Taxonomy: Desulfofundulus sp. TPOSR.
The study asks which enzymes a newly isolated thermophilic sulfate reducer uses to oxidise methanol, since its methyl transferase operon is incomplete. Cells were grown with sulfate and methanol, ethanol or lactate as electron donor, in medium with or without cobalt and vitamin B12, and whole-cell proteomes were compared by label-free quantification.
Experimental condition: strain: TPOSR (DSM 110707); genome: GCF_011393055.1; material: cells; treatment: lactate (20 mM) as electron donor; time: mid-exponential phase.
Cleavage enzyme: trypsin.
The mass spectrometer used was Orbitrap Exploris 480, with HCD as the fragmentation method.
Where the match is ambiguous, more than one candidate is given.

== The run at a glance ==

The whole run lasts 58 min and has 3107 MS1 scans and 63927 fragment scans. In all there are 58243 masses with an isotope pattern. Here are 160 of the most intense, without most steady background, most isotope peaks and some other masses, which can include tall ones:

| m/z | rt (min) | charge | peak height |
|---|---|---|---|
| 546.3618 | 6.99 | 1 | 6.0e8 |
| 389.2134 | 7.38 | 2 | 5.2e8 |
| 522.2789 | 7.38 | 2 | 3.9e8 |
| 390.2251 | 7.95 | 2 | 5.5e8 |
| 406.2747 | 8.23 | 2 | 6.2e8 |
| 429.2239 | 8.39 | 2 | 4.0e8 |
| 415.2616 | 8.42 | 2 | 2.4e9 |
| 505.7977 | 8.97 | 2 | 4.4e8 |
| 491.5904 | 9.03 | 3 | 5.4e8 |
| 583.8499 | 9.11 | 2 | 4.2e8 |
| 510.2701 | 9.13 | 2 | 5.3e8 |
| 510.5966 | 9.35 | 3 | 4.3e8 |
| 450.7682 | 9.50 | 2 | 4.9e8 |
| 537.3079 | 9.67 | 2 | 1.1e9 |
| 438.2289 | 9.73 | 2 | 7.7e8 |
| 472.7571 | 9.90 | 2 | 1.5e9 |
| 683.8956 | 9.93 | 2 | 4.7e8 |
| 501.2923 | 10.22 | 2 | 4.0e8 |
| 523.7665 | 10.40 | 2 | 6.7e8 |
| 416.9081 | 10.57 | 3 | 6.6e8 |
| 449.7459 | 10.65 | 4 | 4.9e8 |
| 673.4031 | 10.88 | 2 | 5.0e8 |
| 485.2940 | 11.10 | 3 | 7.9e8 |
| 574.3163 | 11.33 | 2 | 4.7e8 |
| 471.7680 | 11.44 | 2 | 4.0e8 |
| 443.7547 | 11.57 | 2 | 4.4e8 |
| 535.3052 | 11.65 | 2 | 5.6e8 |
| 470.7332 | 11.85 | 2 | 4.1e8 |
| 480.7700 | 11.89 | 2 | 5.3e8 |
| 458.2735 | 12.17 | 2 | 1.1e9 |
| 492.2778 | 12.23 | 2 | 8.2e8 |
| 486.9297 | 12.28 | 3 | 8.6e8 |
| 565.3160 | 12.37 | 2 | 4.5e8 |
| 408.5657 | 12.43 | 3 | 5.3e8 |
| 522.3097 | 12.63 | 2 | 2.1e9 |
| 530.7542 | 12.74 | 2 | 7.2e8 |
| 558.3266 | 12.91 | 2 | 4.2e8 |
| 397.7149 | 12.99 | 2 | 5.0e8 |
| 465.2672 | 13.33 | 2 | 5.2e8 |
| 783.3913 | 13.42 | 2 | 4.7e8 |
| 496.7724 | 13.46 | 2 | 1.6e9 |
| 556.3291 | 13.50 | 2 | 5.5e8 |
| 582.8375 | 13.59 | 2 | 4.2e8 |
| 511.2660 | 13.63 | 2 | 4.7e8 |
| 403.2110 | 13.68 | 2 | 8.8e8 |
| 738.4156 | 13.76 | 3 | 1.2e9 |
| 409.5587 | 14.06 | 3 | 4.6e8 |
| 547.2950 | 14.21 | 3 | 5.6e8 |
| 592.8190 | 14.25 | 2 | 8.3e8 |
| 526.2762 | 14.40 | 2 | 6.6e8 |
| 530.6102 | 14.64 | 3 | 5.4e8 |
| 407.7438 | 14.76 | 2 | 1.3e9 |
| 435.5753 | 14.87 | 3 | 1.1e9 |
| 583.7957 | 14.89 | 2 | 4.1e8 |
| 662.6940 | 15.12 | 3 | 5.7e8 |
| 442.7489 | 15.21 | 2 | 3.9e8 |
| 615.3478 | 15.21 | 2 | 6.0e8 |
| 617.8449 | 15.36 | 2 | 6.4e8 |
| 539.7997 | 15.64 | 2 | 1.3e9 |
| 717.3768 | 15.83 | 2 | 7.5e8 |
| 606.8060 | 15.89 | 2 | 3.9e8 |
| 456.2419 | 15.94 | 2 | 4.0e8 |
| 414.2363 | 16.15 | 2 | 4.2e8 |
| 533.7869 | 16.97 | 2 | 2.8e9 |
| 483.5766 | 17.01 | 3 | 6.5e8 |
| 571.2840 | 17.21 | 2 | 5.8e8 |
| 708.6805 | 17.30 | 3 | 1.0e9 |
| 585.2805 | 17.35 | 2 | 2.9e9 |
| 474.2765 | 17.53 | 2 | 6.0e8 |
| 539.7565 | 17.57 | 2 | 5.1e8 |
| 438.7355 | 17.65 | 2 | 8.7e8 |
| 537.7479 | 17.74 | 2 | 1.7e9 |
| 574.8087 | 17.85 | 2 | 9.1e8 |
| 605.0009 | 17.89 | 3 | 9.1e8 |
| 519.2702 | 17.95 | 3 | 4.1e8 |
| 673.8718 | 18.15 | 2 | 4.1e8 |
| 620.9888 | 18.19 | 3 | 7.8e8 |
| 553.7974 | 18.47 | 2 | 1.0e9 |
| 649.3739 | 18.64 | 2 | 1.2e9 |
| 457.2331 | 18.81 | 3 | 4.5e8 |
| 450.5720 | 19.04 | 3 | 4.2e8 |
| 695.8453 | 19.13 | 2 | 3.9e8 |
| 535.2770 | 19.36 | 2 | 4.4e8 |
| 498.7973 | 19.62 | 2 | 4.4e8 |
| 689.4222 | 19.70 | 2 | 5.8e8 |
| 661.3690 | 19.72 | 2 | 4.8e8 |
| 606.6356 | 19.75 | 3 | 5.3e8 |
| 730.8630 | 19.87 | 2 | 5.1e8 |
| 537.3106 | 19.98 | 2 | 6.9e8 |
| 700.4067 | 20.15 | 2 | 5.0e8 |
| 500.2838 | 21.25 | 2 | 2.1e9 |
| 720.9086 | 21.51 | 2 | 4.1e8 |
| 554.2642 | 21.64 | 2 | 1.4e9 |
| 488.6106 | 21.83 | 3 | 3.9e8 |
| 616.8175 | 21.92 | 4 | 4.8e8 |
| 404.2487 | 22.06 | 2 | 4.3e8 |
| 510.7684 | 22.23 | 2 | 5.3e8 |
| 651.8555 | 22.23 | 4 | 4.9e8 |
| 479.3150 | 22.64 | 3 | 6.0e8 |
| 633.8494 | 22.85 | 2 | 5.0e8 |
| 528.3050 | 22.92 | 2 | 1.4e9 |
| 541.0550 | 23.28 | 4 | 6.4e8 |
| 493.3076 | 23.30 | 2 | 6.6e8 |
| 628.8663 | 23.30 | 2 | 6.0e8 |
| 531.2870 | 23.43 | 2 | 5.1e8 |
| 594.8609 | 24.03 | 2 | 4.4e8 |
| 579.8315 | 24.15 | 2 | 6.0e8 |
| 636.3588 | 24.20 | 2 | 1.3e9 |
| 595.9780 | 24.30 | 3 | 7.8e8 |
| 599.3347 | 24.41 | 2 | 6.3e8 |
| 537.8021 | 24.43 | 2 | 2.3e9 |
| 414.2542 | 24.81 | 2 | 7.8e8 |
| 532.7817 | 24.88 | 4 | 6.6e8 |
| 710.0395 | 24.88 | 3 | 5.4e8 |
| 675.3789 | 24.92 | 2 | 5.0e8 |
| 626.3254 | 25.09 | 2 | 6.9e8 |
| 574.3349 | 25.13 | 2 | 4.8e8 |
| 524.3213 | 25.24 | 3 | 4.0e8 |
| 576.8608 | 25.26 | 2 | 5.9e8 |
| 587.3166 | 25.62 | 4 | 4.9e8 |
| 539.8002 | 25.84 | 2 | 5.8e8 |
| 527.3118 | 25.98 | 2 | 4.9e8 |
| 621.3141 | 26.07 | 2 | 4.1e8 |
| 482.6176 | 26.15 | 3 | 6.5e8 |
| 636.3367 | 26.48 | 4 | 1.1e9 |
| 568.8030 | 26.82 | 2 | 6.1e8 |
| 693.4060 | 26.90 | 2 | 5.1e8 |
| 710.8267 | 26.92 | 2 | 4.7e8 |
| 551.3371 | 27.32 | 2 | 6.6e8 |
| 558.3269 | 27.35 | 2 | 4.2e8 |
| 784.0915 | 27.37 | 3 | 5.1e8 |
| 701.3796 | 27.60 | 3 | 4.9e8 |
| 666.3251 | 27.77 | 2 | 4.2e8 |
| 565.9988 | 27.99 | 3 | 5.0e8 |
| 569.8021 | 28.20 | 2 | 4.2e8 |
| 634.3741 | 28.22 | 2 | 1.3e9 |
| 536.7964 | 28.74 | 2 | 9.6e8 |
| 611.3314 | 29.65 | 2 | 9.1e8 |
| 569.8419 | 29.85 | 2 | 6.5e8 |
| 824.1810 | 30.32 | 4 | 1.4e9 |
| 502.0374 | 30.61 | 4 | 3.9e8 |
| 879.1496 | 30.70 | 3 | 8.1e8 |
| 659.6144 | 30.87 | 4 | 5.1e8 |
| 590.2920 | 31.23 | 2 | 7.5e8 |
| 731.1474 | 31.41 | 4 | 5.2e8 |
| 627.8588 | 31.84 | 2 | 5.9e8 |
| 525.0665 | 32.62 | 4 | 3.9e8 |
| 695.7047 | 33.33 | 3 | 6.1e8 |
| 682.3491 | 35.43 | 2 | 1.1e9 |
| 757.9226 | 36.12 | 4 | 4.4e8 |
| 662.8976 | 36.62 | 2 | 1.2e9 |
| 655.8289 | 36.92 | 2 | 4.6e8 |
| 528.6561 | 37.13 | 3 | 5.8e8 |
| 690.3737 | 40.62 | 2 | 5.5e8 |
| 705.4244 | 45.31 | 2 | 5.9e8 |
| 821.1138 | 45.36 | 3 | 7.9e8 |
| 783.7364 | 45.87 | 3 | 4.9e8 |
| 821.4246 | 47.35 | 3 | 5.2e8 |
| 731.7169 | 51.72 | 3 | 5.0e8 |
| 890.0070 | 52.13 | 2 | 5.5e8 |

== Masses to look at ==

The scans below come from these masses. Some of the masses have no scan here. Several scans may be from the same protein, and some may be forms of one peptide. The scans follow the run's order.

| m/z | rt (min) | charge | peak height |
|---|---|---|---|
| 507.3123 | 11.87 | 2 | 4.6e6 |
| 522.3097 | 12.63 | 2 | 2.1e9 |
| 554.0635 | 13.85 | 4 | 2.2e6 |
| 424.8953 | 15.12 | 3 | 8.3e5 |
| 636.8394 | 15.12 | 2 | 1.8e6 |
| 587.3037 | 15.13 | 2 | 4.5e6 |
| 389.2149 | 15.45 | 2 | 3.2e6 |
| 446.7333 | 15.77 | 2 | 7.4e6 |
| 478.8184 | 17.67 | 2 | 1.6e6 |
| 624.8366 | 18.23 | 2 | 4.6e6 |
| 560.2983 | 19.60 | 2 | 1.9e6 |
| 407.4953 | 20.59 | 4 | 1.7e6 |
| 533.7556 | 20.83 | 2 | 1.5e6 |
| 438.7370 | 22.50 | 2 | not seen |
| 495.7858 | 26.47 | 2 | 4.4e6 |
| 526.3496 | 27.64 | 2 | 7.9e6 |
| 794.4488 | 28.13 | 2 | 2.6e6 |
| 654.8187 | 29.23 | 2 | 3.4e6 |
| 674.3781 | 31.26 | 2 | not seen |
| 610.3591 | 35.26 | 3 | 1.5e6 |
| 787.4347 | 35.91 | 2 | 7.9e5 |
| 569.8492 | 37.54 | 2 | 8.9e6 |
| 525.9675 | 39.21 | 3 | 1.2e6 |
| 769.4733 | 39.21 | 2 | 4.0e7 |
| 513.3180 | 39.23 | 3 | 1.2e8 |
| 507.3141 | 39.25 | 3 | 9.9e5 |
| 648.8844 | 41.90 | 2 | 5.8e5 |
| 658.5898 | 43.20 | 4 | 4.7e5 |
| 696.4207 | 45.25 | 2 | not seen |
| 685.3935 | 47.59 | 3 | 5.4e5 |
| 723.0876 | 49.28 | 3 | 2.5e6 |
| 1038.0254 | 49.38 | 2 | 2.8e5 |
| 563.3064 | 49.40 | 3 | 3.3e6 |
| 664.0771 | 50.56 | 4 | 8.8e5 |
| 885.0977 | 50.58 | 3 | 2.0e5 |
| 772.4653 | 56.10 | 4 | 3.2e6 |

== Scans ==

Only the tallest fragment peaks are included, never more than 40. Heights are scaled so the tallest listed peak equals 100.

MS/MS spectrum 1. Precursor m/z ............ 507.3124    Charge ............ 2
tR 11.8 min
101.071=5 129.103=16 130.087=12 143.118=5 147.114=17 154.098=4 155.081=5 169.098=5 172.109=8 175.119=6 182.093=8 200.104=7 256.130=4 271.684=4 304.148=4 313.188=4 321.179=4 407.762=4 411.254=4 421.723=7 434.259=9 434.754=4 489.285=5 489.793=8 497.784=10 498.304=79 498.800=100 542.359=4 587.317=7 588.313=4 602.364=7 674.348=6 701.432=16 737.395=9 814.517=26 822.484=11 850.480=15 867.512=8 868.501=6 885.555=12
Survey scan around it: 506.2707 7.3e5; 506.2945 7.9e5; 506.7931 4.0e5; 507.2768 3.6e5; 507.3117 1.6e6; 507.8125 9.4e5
Assignments:
  147.114 y1
  602.364 y5
  701.432 y6
  814.517 y7
  407.762 y7++
  885.555 y8
  200.104 b2
  313.188 b3
  867.512 b8
  434.259 b8++
  129.103 y1-H2O
  130.087 y1-NH3
  182.093 b2-H2O
  737.395 b7-NH3
  850.480 b8-NH3
  101.071 a1
  172.109 a2
  498.304 parent-H2O++
  498.800 parent-NH3++
Peptide: QAIVREGLK
Est. probability: 99%
Alternatives: none close

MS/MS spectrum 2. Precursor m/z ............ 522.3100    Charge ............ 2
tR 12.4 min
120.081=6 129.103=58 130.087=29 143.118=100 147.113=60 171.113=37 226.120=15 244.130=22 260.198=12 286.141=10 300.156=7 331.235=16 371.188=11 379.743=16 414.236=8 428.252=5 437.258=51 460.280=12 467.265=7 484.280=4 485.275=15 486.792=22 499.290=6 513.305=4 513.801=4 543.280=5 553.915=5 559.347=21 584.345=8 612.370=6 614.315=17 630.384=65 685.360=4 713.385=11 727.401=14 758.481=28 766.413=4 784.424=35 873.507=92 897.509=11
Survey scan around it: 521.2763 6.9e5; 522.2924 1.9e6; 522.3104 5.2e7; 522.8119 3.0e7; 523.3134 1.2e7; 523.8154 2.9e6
Assignments:
  147.113 y1
  260.198 y2
  331.235 y3
  460.280 y4
  559.347 y5
  630.384 y6
  758.481 y7
  379.743 y7++
  873.507 y8
  437.258 y8++
  486.792 y9++
  171.113 b2
  286.141 b3
  414.236 b4
  485.275 b5
  584.345 b6
  713.385 b7
  784.424 b8
  897.509 b9
  129.103 y1-H2O
  130.087 y1-NH3
  612.370 y6-H2O
  428.252 y8-H2O++
  467.265 b5-H2O
  766.413 b8-H2O
  143.118 a2
  513.305 parent-H2O++
  513.801 parent-NH3++
  244.130 int. DK
  300.156 int. AVE
Peptide: AVDKAVEAIK
Est. probability: 99%
Alternatives: none close

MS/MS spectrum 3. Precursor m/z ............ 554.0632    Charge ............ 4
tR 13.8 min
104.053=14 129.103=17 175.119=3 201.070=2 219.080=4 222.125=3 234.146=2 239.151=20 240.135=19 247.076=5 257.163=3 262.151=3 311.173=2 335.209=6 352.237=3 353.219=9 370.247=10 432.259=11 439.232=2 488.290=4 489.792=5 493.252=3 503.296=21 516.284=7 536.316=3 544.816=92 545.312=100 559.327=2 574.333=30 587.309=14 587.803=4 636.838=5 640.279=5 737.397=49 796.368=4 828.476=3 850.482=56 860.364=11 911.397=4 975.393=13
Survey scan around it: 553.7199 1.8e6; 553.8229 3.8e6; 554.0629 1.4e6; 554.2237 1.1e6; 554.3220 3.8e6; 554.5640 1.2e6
Assignments:
  175.119 y1
  311.173 y8+++
  587.309 y12++
  636.838 y13++
  828.476 b7
Peptide: VKKEETIIVGGAGSQDKINAR
Est. probability: 90%
Alternatives: none close

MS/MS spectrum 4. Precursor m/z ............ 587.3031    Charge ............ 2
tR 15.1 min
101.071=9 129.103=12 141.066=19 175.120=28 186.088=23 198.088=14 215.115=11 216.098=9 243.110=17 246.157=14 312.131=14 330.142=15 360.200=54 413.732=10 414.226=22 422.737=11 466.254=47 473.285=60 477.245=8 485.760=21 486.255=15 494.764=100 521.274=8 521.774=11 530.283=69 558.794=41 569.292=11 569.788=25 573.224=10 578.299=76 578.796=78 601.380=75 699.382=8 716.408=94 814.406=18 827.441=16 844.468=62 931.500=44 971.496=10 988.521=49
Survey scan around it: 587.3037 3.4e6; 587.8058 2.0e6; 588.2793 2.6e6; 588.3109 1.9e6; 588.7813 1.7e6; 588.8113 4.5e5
Assignments:
  175.120 y1
  246.157 y2
  360.200 y3
  473.285 y4
  601.380 y5
  716.408 y6
  844.468 y7
  422.737 y7++
  931.500 y8
  466.254 y8++
  988.521 y9
  494.764 y9++
  530.283 y10++
  558.794 y11++
  186.088 b3
  243.110 b4
  330.142 b5
  573.224 b7
  814.406 b9
  699.382 y6-NH3
  827.441 y7-NH3
  413.732 y7-H2O++
  414.226 y7-NH3++
  971.496 y9-NH3
  485.760 y9-H2O++
  486.255 y9-NH3++
  521.274 y10-H2O++
  521.774 y10-NH3++
  312.131 b5-H2O
  215.115 a4
  578.299 parent-H2O++
  578.796 parent-NH3++
  198.088 int. SQ-H2O
  216.098 int. SQ
  101.071 immonium Q
Peptide: GGAGSQDKINAR
Est. probability: 99%
Alternatives: none close

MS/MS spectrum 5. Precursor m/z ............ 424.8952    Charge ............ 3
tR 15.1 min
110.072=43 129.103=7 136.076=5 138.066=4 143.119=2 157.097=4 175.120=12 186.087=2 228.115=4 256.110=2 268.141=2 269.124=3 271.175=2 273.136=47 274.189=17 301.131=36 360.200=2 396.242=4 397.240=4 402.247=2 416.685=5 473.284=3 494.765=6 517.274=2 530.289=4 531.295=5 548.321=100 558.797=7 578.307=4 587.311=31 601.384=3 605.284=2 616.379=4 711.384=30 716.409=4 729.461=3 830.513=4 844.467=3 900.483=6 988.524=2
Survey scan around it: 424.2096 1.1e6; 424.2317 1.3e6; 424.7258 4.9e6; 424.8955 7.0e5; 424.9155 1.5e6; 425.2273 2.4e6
Against scan 4, the neutral mass is about 99.07 Da heavier. The two peak together, so the shorter may have broken off the longer in the ion source. Shared peaks include that scan's y4, y5, y6, y7, y9, y9++, y10++ and y11++.
Assignments:
  175.120 y1
  360.200 y3
  473.284 y4
  601.384 y5
  716.409 y6
  844.467 y7
  988.524 y9
  494.765 y9++
  530.289 y10++
  558.797 y11++
  587.311 y12++
  157.097 b2
  578.307 y12-H2O++
  129.103 a2
  186.087 int. GGA
Peptide: VGGAGSQDKINAR
Est. probability: 99%
Alternatives: none close

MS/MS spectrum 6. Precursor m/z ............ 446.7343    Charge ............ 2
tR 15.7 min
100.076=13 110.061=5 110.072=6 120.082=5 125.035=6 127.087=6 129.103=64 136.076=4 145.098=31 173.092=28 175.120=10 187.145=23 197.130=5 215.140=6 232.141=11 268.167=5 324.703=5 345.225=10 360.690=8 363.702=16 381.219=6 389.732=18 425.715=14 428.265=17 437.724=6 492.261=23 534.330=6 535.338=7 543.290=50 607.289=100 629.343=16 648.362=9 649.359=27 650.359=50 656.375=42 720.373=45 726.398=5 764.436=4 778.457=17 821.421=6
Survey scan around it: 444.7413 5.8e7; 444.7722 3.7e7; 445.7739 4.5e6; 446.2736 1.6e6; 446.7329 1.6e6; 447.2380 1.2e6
Assignments:
  175.120 y1
  232.141 y2
  345.225 y3
  492.261 y4
  607.289 y5
  720.373 y6
  360.690 y6++
  821.421 y7
  173.092 b2
  428.265 y4-CH4SO
  543.290 y5-CH4SO
  656.375 y6-CH4SO
  268.167 b3-H2O
  145.098 a2
  437.724 parent-H2O++
Peptide: ATIDM(+15.99)LGR
Est. probability: 99%
Alternatives: none close

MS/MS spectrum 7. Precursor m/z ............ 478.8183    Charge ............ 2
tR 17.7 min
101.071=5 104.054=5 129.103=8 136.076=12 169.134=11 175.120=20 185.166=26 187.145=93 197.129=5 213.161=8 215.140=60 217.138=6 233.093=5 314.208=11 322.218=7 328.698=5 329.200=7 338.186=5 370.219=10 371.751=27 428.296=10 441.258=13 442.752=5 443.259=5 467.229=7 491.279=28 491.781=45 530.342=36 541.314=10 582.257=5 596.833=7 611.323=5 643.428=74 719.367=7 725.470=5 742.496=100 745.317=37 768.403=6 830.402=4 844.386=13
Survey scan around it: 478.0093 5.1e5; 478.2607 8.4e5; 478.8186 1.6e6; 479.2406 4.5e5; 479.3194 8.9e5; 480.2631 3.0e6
Assignments:
  175.120 y1
  530.342 y4
  643.428 y5
  322.218 y5++
  742.496 y6
  371.751 y6++
  428.296 y7++
  215.140 b2
  314.208 b3
  725.470 y6-NH3
  197.129 b2-H2O
  187.145 a2
  185.166 int. LV-CO
  213.161 int. LV
Peptide: TLVLNKLR
Est. probability: 99%
Alternatives: none close

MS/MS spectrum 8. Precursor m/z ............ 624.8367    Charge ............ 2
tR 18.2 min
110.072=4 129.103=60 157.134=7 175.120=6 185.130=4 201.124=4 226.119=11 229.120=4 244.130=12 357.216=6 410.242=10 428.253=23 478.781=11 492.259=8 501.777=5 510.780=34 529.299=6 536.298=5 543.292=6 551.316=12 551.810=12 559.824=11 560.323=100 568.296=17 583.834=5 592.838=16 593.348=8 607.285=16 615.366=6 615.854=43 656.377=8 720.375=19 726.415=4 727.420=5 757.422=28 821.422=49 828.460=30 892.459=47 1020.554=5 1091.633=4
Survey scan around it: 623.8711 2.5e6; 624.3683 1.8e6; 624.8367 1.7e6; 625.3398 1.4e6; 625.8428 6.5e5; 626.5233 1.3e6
Relative to scan 6, the neutral mass is about 356.20 Da heavier. Recurring here: that scan's y1, y4, y5, y6 and y7. Moved by the same mass: that scan's b2 to 529.299 (b5 here).
Assignments:
  175.120 y1
  492.259 y4
  607.285 y5
  720.375 y6
  821.422 y7
  892.459 y8
  1020.554 y9
  510.780 y9++
  568.296 y10++
  229.120 b2
  357.216 b3
  428.253 b4
  529.299 b5
  757.422 b7
  543.292 y5-CH4SO
  656.377 y6-CH4SO
  828.460 y8-CH4SO
  478.781 y9-CH4SO++
  501.777 y9-H2O++
  536.298 y10-CH4SO++
  410.242 b4-H2O
  201.124 a2
  592.838 parent-CH4SO++
  244.130 int. DK
Peptide: LDKATIDM(+15.99)LGR
Est. probability: 99%
Alternatives: none close

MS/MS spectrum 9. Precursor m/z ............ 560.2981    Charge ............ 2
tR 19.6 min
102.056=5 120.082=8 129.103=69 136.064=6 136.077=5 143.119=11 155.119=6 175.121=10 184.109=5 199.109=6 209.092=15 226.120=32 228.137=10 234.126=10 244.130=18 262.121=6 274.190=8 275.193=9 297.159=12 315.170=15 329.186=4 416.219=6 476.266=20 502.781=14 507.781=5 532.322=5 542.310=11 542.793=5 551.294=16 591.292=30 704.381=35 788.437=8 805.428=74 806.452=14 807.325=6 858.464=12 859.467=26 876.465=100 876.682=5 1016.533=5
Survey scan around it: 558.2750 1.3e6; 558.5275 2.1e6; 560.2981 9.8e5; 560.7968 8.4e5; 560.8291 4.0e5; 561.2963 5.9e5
Assignments:
  175.121 y1
  476.266 y4
  591.292 y5
  704.381 y6
  805.428 y7
  876.465 y8
  502.781 y9++
  244.130 b2
  315.170 b3
  416.219 b4
  858.464 y8-H2O
  226.120 b2-H2O
  297.159 b3-H2O
  551.294 parent-H2O++
Peptide: DKATIDMLGR
Est. probability: 99%
Alternatives: none close

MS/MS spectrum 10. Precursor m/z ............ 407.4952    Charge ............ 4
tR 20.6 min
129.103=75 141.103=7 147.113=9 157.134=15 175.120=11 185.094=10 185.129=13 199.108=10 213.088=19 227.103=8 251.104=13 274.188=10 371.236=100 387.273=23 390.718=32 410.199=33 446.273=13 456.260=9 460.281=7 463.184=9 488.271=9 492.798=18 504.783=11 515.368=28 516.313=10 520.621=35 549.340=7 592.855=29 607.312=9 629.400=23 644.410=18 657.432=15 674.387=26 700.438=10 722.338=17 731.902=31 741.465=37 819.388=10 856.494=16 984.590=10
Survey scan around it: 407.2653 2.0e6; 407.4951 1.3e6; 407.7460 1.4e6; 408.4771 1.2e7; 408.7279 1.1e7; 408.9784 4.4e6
Assignments:
  147.113 y1
  460.281 y4
  456.260 b4
  129.103 y1-H2O
  741.465 y7-NH3
  371.236 y7-NH3++
  856.494 y8-NH3
Peptide: RGIEKAVDKAVEAIK
Est. probability: 60%
Alternatives: none close
Probably mixed in: APDYSIKDPEKLVR [z=4] - y1 175.120, y2 274.188, y3 387.273, y4 515.368, y5 644.410, y8 984.590

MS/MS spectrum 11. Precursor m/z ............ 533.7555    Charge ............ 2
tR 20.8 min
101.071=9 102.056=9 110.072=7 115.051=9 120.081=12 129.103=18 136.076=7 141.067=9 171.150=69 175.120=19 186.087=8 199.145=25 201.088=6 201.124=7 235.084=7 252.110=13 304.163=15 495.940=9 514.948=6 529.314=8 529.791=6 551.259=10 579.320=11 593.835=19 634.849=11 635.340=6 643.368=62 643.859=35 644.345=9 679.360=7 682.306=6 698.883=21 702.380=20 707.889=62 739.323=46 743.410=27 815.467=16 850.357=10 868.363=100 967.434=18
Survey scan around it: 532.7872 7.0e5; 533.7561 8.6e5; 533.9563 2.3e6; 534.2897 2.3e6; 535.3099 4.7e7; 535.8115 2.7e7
Assignments:
  175.120 y1
  551.259 y4
  682.306 y5
  739.323 y6
  868.363 y7
  967.434 y8
  199.145 b2
  850.357 y7-H2O
  171.150 a2
  102.056 immonium E
  120.081 immonium F
Peptide: VVEGMNFDR
Est. probability: 99%
Alternatives: none close

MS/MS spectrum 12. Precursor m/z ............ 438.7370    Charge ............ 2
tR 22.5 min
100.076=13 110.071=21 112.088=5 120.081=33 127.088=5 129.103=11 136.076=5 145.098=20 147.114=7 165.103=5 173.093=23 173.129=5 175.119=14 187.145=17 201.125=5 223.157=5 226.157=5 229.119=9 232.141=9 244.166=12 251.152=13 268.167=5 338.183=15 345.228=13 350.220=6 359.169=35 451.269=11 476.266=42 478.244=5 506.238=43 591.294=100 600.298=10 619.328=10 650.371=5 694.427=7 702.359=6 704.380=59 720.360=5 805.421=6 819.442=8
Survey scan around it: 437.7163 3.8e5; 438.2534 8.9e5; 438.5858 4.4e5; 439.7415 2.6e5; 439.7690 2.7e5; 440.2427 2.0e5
Compared with scan 6, this peptide measures about 15.99 Da lighter. The peaks in common include scan 6's b2, y1, y2 and y3. Shifted by that mass: scan 6's y4 to 476.266, y5 to 591.294, y6 to 704.380, y7 to 805.421.
Assignments:
  175.119 y1
  232.141 y2
  345.228 y3
  476.266 y4
  591.294 y5
  704.380 y6
  805.421 y7
  173.093 b2
  702.359 b7
  268.167 b3-H2O
  145.098 a2
  201.125 int. ID-CO
  229.119 int. ID
  112.088 immonium R-NH3
Peptide: ATIDMLGR
Est. probability: 99%
Alternatives: none close
Probably mixed in: RSDFITVHLPK [z=3] - y1 147.114, y2 244.166, b3 359.169, b4 506.238, y6 694.427, b7 819.442

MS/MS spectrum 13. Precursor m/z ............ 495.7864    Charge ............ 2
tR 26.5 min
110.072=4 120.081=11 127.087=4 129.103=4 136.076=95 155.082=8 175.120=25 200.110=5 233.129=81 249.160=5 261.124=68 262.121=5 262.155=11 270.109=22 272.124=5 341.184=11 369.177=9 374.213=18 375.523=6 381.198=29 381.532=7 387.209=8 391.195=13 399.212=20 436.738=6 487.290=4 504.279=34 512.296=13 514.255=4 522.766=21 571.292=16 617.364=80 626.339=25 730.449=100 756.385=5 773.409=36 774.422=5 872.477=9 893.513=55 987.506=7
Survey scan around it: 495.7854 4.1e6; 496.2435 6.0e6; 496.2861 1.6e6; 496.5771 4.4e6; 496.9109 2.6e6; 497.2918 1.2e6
Assignments:
  175.120 y1
  391.195 y3
  504.279 y4
  617.364 y5
  730.449 y6
  893.513 y7
  261.124 b2
  374.213 b3
  487.290 b4
  233.129 a2
  136.076 immonium Y
Peptide: PYILITDR
Est. probability: 99%
Alternatives: none close

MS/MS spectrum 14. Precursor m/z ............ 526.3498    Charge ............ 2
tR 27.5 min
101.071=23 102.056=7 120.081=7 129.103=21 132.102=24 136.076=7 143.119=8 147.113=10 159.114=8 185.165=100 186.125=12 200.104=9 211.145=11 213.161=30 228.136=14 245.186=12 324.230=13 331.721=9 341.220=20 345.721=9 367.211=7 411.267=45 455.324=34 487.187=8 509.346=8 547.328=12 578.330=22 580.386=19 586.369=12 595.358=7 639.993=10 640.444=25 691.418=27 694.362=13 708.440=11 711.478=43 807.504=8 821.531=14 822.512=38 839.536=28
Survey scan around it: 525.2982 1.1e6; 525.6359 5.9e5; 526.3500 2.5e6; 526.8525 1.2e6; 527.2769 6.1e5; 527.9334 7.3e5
Assignments:
  132.102 y1
  245.186 y2
  455.324 y4
  640.444 y6
  711.478 y7
  839.536 y8
  213.161 b2
  341.220 b3
  807.504 b8
  822.512 y8-NH3
  185.165 a2
  186.125 int. GK
  200.104 int. QA
  211.145 int. PL
  228.136 int. VQ
  324.230 int. PLL
  101.071 immonium Q
Peptide: IVQAGKPLLI
Est. probability: 99%
Alternatives: none close

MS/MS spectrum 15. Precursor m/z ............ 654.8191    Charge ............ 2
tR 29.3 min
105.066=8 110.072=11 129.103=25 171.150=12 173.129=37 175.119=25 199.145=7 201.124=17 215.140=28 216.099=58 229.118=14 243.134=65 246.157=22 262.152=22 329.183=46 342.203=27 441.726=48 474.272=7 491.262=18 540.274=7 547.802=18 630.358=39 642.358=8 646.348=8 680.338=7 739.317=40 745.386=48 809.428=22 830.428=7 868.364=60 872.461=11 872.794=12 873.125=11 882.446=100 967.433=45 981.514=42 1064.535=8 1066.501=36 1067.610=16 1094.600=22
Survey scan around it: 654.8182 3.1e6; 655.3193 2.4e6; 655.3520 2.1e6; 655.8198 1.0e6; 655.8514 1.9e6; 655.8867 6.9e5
Compared with scan 11, the neutral mass is about 242.13 Da heavier. Recurring here: scan 11's y1, y6, y7 and y8.
Assignments:
  175.119 y1
  739.317 y6
  868.364 y7
  967.433 y8
  1066.501 y9
  243.134 b2
  342.203 b3
  215.140 a2
Peptide: LEVVEGMNFDR
Est. probability: 99%
Alternatives: none close

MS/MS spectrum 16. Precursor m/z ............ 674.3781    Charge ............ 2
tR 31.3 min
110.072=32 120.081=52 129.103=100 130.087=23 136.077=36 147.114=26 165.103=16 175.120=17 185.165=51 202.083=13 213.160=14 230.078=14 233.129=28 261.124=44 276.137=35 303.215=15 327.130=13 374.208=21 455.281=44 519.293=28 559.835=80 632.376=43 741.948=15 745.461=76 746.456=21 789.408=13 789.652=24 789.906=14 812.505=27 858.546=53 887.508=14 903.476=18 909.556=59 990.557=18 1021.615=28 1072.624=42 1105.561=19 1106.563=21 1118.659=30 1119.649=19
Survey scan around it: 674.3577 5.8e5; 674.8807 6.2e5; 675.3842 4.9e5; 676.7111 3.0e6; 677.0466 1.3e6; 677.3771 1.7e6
Assignments:
  147.114 y1
  303.215 y2
  519.293 y4
  632.376 y5
  745.461 y6
  858.546 y7
  1021.615 y8
  1118.659 y9
  559.835 y9++
  230.078 b2
  327.130 b3
  129.103 y1-H2O
  130.087 y1-NH3
  202.083 a2
  374.208 int. PYI
  136.077 immonium Y
Peptide: NDPYILITDRK
Est. probability: 90%
Alternatives: none close

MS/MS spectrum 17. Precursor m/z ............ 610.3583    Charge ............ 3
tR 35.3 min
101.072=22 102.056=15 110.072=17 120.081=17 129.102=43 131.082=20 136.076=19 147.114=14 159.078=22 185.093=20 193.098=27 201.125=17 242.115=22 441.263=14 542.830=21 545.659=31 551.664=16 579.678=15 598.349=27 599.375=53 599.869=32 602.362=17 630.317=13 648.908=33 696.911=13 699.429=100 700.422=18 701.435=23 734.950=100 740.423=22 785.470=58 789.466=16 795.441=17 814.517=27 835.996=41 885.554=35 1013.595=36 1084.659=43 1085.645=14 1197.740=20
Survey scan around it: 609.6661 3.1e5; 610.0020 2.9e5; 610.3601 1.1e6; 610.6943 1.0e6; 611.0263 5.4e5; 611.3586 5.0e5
Against scan 1, the neutral mass is about 815.44 Da heavier. Shared peaks include that scan's y1, y5, y6, y7 and y8.
Assignments:
  147.114 y1
  602.362 y5
  701.435 y6
  814.517 y7
  885.554 y8
  1084.659 y10
  542.830 y10++
  1197.740 y11
  599.375 y11++
  648.908 y12++
  699.429 y13++
  734.950 y14++
  785.470 y15++
  835.996 y16++
  159.078 b2
  129.102 y1-H2O
  242.115 b3-H2O
  131.082 a2
  201.125 int. TV
  101.072 immonium Q
  102.056 immonium E
Peptide: GTTTATVLAQAIVREGLK
Est. probability: 99%
Alternatives: none close

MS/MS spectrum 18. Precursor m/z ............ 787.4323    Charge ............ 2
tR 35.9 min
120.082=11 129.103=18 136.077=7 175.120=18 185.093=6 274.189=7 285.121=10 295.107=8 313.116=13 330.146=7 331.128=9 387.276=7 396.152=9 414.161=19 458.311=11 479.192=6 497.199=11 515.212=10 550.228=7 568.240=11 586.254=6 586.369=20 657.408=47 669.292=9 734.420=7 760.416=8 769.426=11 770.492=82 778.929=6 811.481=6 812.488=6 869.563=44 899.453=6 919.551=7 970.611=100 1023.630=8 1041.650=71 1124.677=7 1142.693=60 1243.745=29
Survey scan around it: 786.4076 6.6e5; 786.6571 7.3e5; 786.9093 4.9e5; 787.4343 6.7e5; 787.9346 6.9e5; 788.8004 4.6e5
Assignments:
  175.120 y1
  274.189 y2
  387.276 y3
  458.311 y4
  586.369 y5
  657.408 y6
  770.492 y7
  869.563 y8
  970.611 y9
  1041.650 y10
  1142.693 y11
  1243.745 y12
  331.128 b4
  1023.630 y10-H2O
  1124.677 y11-H2O
  313.116 b4-H2O
  414.161 b5-H2O
  515.212 b6-H2O
  586.254 b7-H2O
  899.453 b10-H2O
  778.929 parent-NH3++
Peptide: GDGTTTATVLAQAIVR
Est. probability: 99%
Alternatives: none close

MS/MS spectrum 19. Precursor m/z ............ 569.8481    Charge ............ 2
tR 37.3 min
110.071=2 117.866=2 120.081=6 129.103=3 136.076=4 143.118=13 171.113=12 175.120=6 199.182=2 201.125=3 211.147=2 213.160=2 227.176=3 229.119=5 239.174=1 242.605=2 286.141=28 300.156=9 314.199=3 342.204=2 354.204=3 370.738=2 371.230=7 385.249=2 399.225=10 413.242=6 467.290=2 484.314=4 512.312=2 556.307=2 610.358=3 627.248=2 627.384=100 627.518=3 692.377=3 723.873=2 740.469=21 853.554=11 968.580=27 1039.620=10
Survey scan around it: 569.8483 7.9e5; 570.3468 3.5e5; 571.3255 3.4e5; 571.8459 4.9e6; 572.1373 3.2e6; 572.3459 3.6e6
Assignments:
  175.120 y1
  627.384 y5
  314.199 y5++
  740.469 y6
  370.738 y6++
  853.554 y7
  968.580 y8
  1039.620 y9
  171.113 b2
  286.141 b3
  399.225 b4
  512.312 b5
  610.358 y5-NH3
  143.118 a2
  371.230 a4
  484.314 a5
  199.182 int. LL-CO
  201.125 int. DL-CO
  211.147 int. LP
  227.176 int. LL
  229.119 int. DL
  300.156 int. ADL
  342.204 int. DLL
  413.242 int. ADLL
Peptide: VADLLPILER
Est. probability: 99%
Alternatives: none close

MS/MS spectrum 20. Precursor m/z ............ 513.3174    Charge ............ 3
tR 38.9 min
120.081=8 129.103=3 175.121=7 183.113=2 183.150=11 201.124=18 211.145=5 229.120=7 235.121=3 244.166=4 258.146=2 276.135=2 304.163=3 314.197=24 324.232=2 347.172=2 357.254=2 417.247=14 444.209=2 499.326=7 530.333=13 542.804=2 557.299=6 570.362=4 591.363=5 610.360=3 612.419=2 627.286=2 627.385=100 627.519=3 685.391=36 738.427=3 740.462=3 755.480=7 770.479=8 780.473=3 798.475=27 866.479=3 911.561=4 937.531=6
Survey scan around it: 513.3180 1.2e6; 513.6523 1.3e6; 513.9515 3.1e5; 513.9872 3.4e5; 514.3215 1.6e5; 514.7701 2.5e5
Against scan 19, the neutral mass is about 399.25 Da heavier. Recurring here: scan 19's y1, y5, y5++ and y6. Moved by the same mass: scan 19's b2 to 570.362 (b6 here), b3 to 685.391 (b7 here), b4 to 798.475 (b8 here), b5 to 911.561 (b9 here).
Assignments:
  175.121 y1
  304.163 y2
  417.247 y3
  530.333 y4
  627.385 y5
  314.197 y5++
  740.462 y6
  499.326 b5
  570.362 b6
  685.391 b7
  798.475 b8
  911.561 b9
  610.360 y5-NH3
  780.473 b8-H2O
  770.479 a8
  183.113 int. IS-H2O
  183.150 int. LP-CO
  201.124 int. IS
  211.145 int. LP
  229.120 int. DL
  258.146 int. SAV
  324.232 int. LLP
Peptide: KISAVADLLPILER
Est. probability: 99%
Alternatives: none close

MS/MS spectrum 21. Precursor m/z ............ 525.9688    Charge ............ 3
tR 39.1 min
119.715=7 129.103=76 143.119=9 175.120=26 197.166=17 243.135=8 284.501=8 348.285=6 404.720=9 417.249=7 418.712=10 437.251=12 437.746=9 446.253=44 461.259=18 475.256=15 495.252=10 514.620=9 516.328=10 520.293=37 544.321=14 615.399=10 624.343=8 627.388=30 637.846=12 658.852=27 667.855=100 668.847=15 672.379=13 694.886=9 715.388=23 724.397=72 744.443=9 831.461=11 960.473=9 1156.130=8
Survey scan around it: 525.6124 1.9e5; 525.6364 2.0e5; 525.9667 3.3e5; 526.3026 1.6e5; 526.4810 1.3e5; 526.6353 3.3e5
Compared with scan 20, the neutral mass is about 37.95 Da heavier. Shared peaks include that scan's y1, y3 and y5.
Assignments:
  175.120 y1
  417.249 y3
  627.388 y5
  624.343 y11++
  667.855 y12++
  724.397 y13++
  418.712 b8++
  475.256 b9++
  495.252 y8-NH3++
  658.852 y12-H2O++
  715.388 y13-H2O++
  520.293 parent-NH3+++
  243.135 int. LE
Peptide: KISAVADLLPILER plus a potassium ion in place of a proton (+37.956 Da), site not determined
Est. probability: 90%
Alternatives: none close

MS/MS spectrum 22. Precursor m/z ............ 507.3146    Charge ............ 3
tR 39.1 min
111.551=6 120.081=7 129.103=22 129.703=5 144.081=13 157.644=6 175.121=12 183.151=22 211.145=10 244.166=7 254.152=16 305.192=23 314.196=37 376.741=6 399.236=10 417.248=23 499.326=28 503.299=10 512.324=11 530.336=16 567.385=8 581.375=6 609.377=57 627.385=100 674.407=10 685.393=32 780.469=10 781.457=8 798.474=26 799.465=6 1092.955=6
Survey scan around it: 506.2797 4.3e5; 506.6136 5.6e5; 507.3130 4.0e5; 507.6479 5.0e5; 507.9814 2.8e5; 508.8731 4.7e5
Assignments: -
Peptide: no peptide assigned

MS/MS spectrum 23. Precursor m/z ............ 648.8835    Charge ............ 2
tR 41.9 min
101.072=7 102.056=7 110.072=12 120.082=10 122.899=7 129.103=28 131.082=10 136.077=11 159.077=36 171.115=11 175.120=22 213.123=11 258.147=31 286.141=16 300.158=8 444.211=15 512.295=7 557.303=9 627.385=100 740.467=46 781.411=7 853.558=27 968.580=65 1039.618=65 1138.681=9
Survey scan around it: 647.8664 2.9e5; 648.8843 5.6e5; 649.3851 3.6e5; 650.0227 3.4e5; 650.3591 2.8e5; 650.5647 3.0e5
Compared with scan 19, this peptide measures about 158.07 Da heavier. Recurring here: that scan's y1, y5, y6, y7, y8 and y9. Shifted by that mass: that scan's b3 to 444.211 (b5 here), b4 to 557.303 (b6 here).
Assignments:
  175.120 y1
  627.385 y5
  740.467 y6
  853.558 y7
  968.580 y8
  1039.618 y9
  1138.681 y10
  159.077 b2
  258.147 b3
  444.211 b5
  557.303 b6
  131.082 a2
  171.115 int. AV
  286.141 int. VAD
  300.158 int. ADL
  102.056 immonium E
Peptide: SAVADLLPILER
Est. probability: 99%
Alternatives: none close

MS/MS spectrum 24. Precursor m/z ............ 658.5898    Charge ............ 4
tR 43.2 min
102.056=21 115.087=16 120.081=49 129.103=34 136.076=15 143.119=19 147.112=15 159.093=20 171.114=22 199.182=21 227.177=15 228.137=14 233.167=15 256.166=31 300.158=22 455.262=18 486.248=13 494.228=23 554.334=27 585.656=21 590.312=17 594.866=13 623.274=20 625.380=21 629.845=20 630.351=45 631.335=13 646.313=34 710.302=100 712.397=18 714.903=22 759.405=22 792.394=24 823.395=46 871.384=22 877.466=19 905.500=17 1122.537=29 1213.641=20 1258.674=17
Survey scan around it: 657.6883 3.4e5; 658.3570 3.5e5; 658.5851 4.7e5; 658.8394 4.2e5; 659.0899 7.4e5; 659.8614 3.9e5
Assignments:
  147.112 y1
  494.228 y4
  623.274 y5
  710.302 y6
  823.395 y7
  1122.537 y10
  256.166 b3
  455.262 b5
  554.334 b6
  712.397 b8
  129.103 y1-H2O
  115.087 a2
  300.158 int. IGE
  102.056 immonium E
Peptide: AAIAQVASISANDPSIGELISEAM(+15.99)EK
Est. probability: 90%
Alternatives: none close

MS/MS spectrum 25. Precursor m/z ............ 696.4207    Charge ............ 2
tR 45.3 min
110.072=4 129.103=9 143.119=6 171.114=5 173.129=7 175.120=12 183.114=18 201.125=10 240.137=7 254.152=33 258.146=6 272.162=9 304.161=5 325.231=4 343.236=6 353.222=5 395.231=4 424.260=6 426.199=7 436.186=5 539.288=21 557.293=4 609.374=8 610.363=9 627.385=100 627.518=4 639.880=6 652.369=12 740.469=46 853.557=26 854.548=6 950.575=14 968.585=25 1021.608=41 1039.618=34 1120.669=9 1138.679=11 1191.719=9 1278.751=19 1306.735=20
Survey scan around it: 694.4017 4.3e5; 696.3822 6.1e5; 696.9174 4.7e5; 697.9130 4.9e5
Relative to scan 23, the neutral mass is about 95.07 Da heavier. Recurring here: that scan's y1, y5, y6 and y7. Moved by the same mass: scan 23's b5 to 539.288 (b6 here), b6 to 652.369 (b7 here).
Assignments:
  175.120 y1
  304.161 y2
  627.385 y5
  740.469 y6
  853.557 y7
  950.575 y8
  1021.608 y9
  1120.669 y10
  1191.719 y11
  1278.751 y12
  639.880 y12++
  201.125 b2
  272.162 b3
  539.288 b6
  652.369 b7
  609.374 y5-H2O
  610.363 y5-NH3
  183.114 b2-H2O
  254.152 b3-H2O
  353.222 b4-H2O
  424.260 b5-H2O
  173.129 a2
  143.119 int. AV-CO
  171.114 int. AV
  240.137 int. SAV-H2O
  258.146 int. SAV
  395.231 int. AD(-18.01)LL
Peptide: ISAVAD(-18.01)LLPILER
Est. probability: 70%
Alternatives: none close

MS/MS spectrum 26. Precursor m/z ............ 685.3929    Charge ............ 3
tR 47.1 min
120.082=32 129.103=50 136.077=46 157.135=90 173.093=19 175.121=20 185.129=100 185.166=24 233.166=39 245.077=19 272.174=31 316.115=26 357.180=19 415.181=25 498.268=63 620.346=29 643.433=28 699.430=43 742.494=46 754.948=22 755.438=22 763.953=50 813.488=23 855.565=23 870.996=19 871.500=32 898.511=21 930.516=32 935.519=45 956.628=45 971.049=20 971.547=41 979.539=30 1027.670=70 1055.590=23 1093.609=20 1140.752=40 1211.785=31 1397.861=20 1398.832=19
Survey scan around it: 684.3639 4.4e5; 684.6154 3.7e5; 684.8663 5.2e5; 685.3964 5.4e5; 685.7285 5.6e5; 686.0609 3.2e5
Compared with scan 7, this peptide measures about 1097.53 Da heavier. The peaks in common include that scan's y1, y5 and y6. Shifted by that mass, divided by the ion's charge: that scan's y5++ to 870.996 (y16++ here).
Assignments:
  175.121 y1
  643.433 y5
  742.494 y6
  855.565 y7
  956.628 y8
  1027.670 y9
  1140.752 y10
  1211.785 y11
  1397.861 y13
  699.430 y13++
  763.953 y14++
  813.488 y15++
  870.996 y16++
  935.519 y17++
  971.049 y18++
  185.129 b2
  754.948 y14-H2O++
  755.438 y14-NH3++
  157.135 a2
  173.093 int. AT
  245.077 int. ED
  316.115 int. AED
  415.181 int. AEDV
  871.500 y16++ isotope
  971.547 y18++ isotope
Peptide: IAEDVEGEALATLVLNKLR
Est. probability: 99%
Alternatives: none close

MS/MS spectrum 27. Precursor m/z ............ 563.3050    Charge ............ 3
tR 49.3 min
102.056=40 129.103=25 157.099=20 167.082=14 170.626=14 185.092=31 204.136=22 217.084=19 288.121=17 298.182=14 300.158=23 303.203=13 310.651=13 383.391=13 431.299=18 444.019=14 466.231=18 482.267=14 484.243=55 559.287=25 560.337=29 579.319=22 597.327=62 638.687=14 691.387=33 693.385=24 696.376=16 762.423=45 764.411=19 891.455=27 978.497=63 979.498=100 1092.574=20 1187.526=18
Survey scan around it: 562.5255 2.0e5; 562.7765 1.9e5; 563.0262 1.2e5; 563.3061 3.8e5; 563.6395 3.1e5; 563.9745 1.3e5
Assignments:
  204.136 y2
  303.203 y3
  431.299 y4
  560.337 y5
  691.387 y6
  762.423 y7
  891.455 y8
  978.497 y9
  185.092 b2
  298.182 b3
  484.243 b5
  597.327 b6
  129.103 y1-H2O
  167.082 b2-H2O
  466.231 b5-H2O
  579.319 b6-H2O
  979.498 b10-H2O
  157.099 a2
  217.084 int. SE
  288.121 int. SEA
  300.158 int. IGE
  102.056 immonium E
Peptide: PSIGELISEAMEKVGK
Est. probability: 99%
Alternatives: none close

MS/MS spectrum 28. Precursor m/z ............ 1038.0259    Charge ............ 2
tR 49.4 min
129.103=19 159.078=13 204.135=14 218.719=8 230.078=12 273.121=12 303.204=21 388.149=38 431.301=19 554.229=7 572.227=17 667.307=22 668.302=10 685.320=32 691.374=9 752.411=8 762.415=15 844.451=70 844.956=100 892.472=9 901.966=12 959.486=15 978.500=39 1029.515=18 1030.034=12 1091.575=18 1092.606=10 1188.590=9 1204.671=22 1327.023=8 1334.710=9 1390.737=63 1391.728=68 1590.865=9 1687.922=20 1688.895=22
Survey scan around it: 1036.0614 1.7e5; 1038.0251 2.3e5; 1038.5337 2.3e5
Relative to scan 27, this peptide measures about 387.14 Da heavier. The two peak together, so the shorter may have broken off the longer in the ion source. The peaks in common include that scan's y2, y3, y4, y6, y7 and y9. Shifted by that mass: that scan's b2 to 572.227 (b6 here), b3 to 685.320 (b7 here).
Assignments:
  204.135 y2
  303.204 y3
  431.301 y4
  691.374 y6
  762.415 y7
  978.500 y9
  1091.575 y10
  1204.671 y11
  1390.737 y13
  752.411 y14++
  1590.865 y15
  1687.922 y16
  844.451 y16++
  901.966 y17++
  159.078 b2
  273.121 b3
  388.149 b4
  572.227 b6
  685.320 b7
  129.103 y1-H2O
  554.229 b6-H2O
  667.307 b7-H2O
  668.302 b7-NH3
  1029.515 parent-NH3++
  230.078 int. ND
  844.956 y16++ isotope
Peptide: SANDPSIGELISEAMEKVGK
Est. probability: 99%
Alternatives: none close

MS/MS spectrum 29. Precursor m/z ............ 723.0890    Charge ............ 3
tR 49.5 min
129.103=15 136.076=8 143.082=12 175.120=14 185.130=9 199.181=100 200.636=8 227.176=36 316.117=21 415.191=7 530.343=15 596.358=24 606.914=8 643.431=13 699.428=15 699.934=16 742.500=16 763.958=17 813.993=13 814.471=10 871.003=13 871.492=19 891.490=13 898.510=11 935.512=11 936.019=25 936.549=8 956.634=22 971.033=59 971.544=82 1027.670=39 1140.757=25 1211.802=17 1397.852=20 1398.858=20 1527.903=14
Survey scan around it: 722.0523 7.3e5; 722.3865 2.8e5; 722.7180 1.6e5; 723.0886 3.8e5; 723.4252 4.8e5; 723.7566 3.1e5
Against scan 26, the neutral mass is about 113.09 Da heavier. The peaks in common include that scan's y10, y11, y13, y13++, y14++, y16++, y17++ and y18++.
Assignments:
  175.120 y1
  530.343 y4
  643.431 y5
  742.500 y6
  956.634 y8
  1027.670 y9
  1140.757 y10
  1211.802 y11
  1397.852 y13
  699.428 y13++
  763.958 y14++
  871.003 y16++
  935.512 y17++
  971.033 y18++
  227.176 b2
  199.181 a2
  185.130 int. IA
  316.117 int. AED
  699.934 y13++ isotope
  1398.858 y13 isotope
Peptide: IIAEDVEGEALATLVLNKLR
Est. probability: 99%
Alternatives: none close

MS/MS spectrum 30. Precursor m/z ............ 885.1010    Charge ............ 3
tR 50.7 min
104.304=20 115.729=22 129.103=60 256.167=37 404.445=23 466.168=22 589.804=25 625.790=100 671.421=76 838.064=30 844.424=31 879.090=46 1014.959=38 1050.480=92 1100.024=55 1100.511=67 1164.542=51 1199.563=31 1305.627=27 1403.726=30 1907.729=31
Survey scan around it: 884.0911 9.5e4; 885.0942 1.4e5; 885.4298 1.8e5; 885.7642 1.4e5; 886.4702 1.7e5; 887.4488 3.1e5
Assignments:
  1403.726 y13
  1014.959 y19++
  1050.480 y20++
  1100.024 y21++
  1199.563 y23++
  256.167 b3
  129.103 y1-H2O
  879.090 parent-H2O+++
Peptide: AAIAQVASISANDPSIGELISEAMEK with a potassium ion in place of a proton (+37.956 Da) (unlocalised)
Est. probability: 40%
Alternatives: none close

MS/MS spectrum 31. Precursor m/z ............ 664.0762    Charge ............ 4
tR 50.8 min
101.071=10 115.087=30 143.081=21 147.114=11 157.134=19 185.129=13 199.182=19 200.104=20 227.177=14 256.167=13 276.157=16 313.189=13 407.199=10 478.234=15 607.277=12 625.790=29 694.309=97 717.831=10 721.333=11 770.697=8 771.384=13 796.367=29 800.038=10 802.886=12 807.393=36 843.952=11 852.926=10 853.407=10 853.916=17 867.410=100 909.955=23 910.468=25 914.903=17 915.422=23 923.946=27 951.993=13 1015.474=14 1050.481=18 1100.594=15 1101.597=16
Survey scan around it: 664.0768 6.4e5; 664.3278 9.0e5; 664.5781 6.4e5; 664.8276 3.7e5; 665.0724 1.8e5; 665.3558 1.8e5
Assignments:
  147.114 y1
  276.157 y2
  407.199 y3
  478.234 y4
  607.277 y5
  694.309 y6
  807.393 y7
  914.903 y17++
  1050.481 y20++
  143.081 b2
  256.167 b3
  115.087 a2
  313.189 int. IAQ
  101.071 immonium Q
Peptide: AAIAQVASISANDPSIGELISEAMEK with a calcium ion in place of two protons (+37.947 Da); the site is not settled
Est. probability: 40%
Alternatives: none close

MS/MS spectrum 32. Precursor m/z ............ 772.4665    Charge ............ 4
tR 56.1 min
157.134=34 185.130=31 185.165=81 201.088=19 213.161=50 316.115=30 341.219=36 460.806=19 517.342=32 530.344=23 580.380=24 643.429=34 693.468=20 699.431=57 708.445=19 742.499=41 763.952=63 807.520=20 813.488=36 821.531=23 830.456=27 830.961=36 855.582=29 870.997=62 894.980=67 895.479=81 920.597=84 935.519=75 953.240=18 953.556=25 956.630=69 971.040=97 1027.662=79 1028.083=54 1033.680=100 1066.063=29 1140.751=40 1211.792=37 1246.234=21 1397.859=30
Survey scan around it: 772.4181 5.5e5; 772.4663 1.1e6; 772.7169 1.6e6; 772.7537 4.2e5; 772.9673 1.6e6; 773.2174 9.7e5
Against scan 29, this peptide measures about 919.59 Da heavier. The peaks in common include scan 29's y10, y11, y13, y13++, y14++, y16++, y17++ and y18++.
Assignments:
  530.344 y4
  643.429 y5
  742.499 y6
  855.582 y7
  956.630 y8
  1027.662 y9
  1140.751 y10
  1211.792 y11
  1397.859 y13
  699.431 y13++
  763.952 y14++
  813.488 y15++
  870.997 y16++
  935.519 y17++
  971.040 y18++
  213.161 b2
  341.219 b3
  807.520 b8
  920.597 b9
  460.806 b9++
  1033.680 b10
  517.342 b10++
  185.165 a2
  157.134 int. IA-CO
  185.130 int. IA
  201.088 int. AE
  316.115 int. AED
Peptide: IVQAGKPLLIIAEDVEGEALATLVLNKLR
Est. probability: 99%
Alternatives: none close

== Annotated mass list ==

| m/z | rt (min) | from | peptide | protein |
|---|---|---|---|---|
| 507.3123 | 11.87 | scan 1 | QAIVREGLK | groEL |
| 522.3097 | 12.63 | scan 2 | AVDKAVEAIK | groEL |
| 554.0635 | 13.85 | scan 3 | VKKEETIIVGGAGSQDKINAR | groEL |
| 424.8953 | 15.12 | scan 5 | VGGAGSQDKINAR | groEL |
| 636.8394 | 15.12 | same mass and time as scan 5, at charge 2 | VGGAGSQDKINAR | groEL |
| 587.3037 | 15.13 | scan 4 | GGAGSQDKINAR | groEL |
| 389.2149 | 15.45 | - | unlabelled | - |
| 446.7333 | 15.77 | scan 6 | ATIDM(+15.99)LGR | groEL |
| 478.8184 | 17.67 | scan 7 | TLVLNKLR | groEL |
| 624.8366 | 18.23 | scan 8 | LDKATIDM(+15.99)LGR | groEL |
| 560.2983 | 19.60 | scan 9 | DKATIDMLGR | groEL |
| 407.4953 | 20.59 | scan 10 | RGIEKAVDKAVEAIK (uncertain) | groEL, if the peptide is right |
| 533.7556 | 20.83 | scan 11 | VVEGMNFDR | groEL |
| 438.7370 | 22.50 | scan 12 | ATIDMLGR | groEL |
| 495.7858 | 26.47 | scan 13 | PYILITDR | groEL |
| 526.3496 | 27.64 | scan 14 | IVQAGKPLLI | groEL |
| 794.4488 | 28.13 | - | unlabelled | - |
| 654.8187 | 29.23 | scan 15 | LEVVEGMNFDR | groEL |
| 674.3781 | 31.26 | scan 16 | NDPYILITDRK | groEL |
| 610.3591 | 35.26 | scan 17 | GTTTATVLAQAIVREGLK | groEL |
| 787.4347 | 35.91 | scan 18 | GDGTTTATVLAQAIVR | groEL |
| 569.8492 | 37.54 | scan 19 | VADLLPILER | groEL |
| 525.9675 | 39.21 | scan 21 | KISAVADLLPILER with a potassium ion in place of a proton (+37.956 Da); the site is not settled | groEL |
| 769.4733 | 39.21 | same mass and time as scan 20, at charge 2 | KISAVADLLPILER | groEL |
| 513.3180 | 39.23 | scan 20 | KISAVADLLPILER | groEL |
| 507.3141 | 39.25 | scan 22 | unlabelled | - |
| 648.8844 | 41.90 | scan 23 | SAVADLLPILER | groEL |
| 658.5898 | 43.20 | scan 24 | AAIAQVASISANDPSIGELISEAM(+15.99)EK | groEL |
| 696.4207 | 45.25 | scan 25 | ISAVAD(-18.01)LLPILER (uncertain) | groEL, if the peptide is right |
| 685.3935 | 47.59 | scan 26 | IAEDVEGEALATLVLNKLR | groEL |
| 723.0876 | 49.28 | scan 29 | IIAEDVEGEALATLVLNKLR | groEL |
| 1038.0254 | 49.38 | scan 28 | SANDPSIGELISEAMEKVGK | groEL |
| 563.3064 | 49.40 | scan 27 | PSIGELISEAMEKVGK | groEL |
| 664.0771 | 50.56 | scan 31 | AAIAQVASISANDPSIGELISEAMEK + a calcium ion in place of two protons (+37.947 Da) (site open) (only a guess) | groEL, if the peptide is right |
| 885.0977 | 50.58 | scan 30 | AAIAQVASISANDPSIGELISEAMEK with a potassium ion in place of a proton (+37.956 Da); the site is not settled (only a guess) | groEL, if the peptide is right |
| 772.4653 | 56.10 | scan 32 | IVQAGKPLLIIAEDVEGEALATLVLNKLR | groEL |

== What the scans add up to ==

- Scans 1, 2, 3, 4, 5, 6, 7, 8, 9, 11, 12, 13, 14, 15, 16, 17, 18, 19, 20, 21, 23, 24, 26, 27, 28, 29 and 32: 25 peptides of Chaperonin GroEL (groEL, A0A1M6E6S5, Desulfofundulus thermosubterraneus). These scans cover residues 86-105, 123-132, 142-170, 186-196, 215-267, 308-318 and 324-344 of its 539 residues. Scans 10, 25, 30 and 31 may belong here too.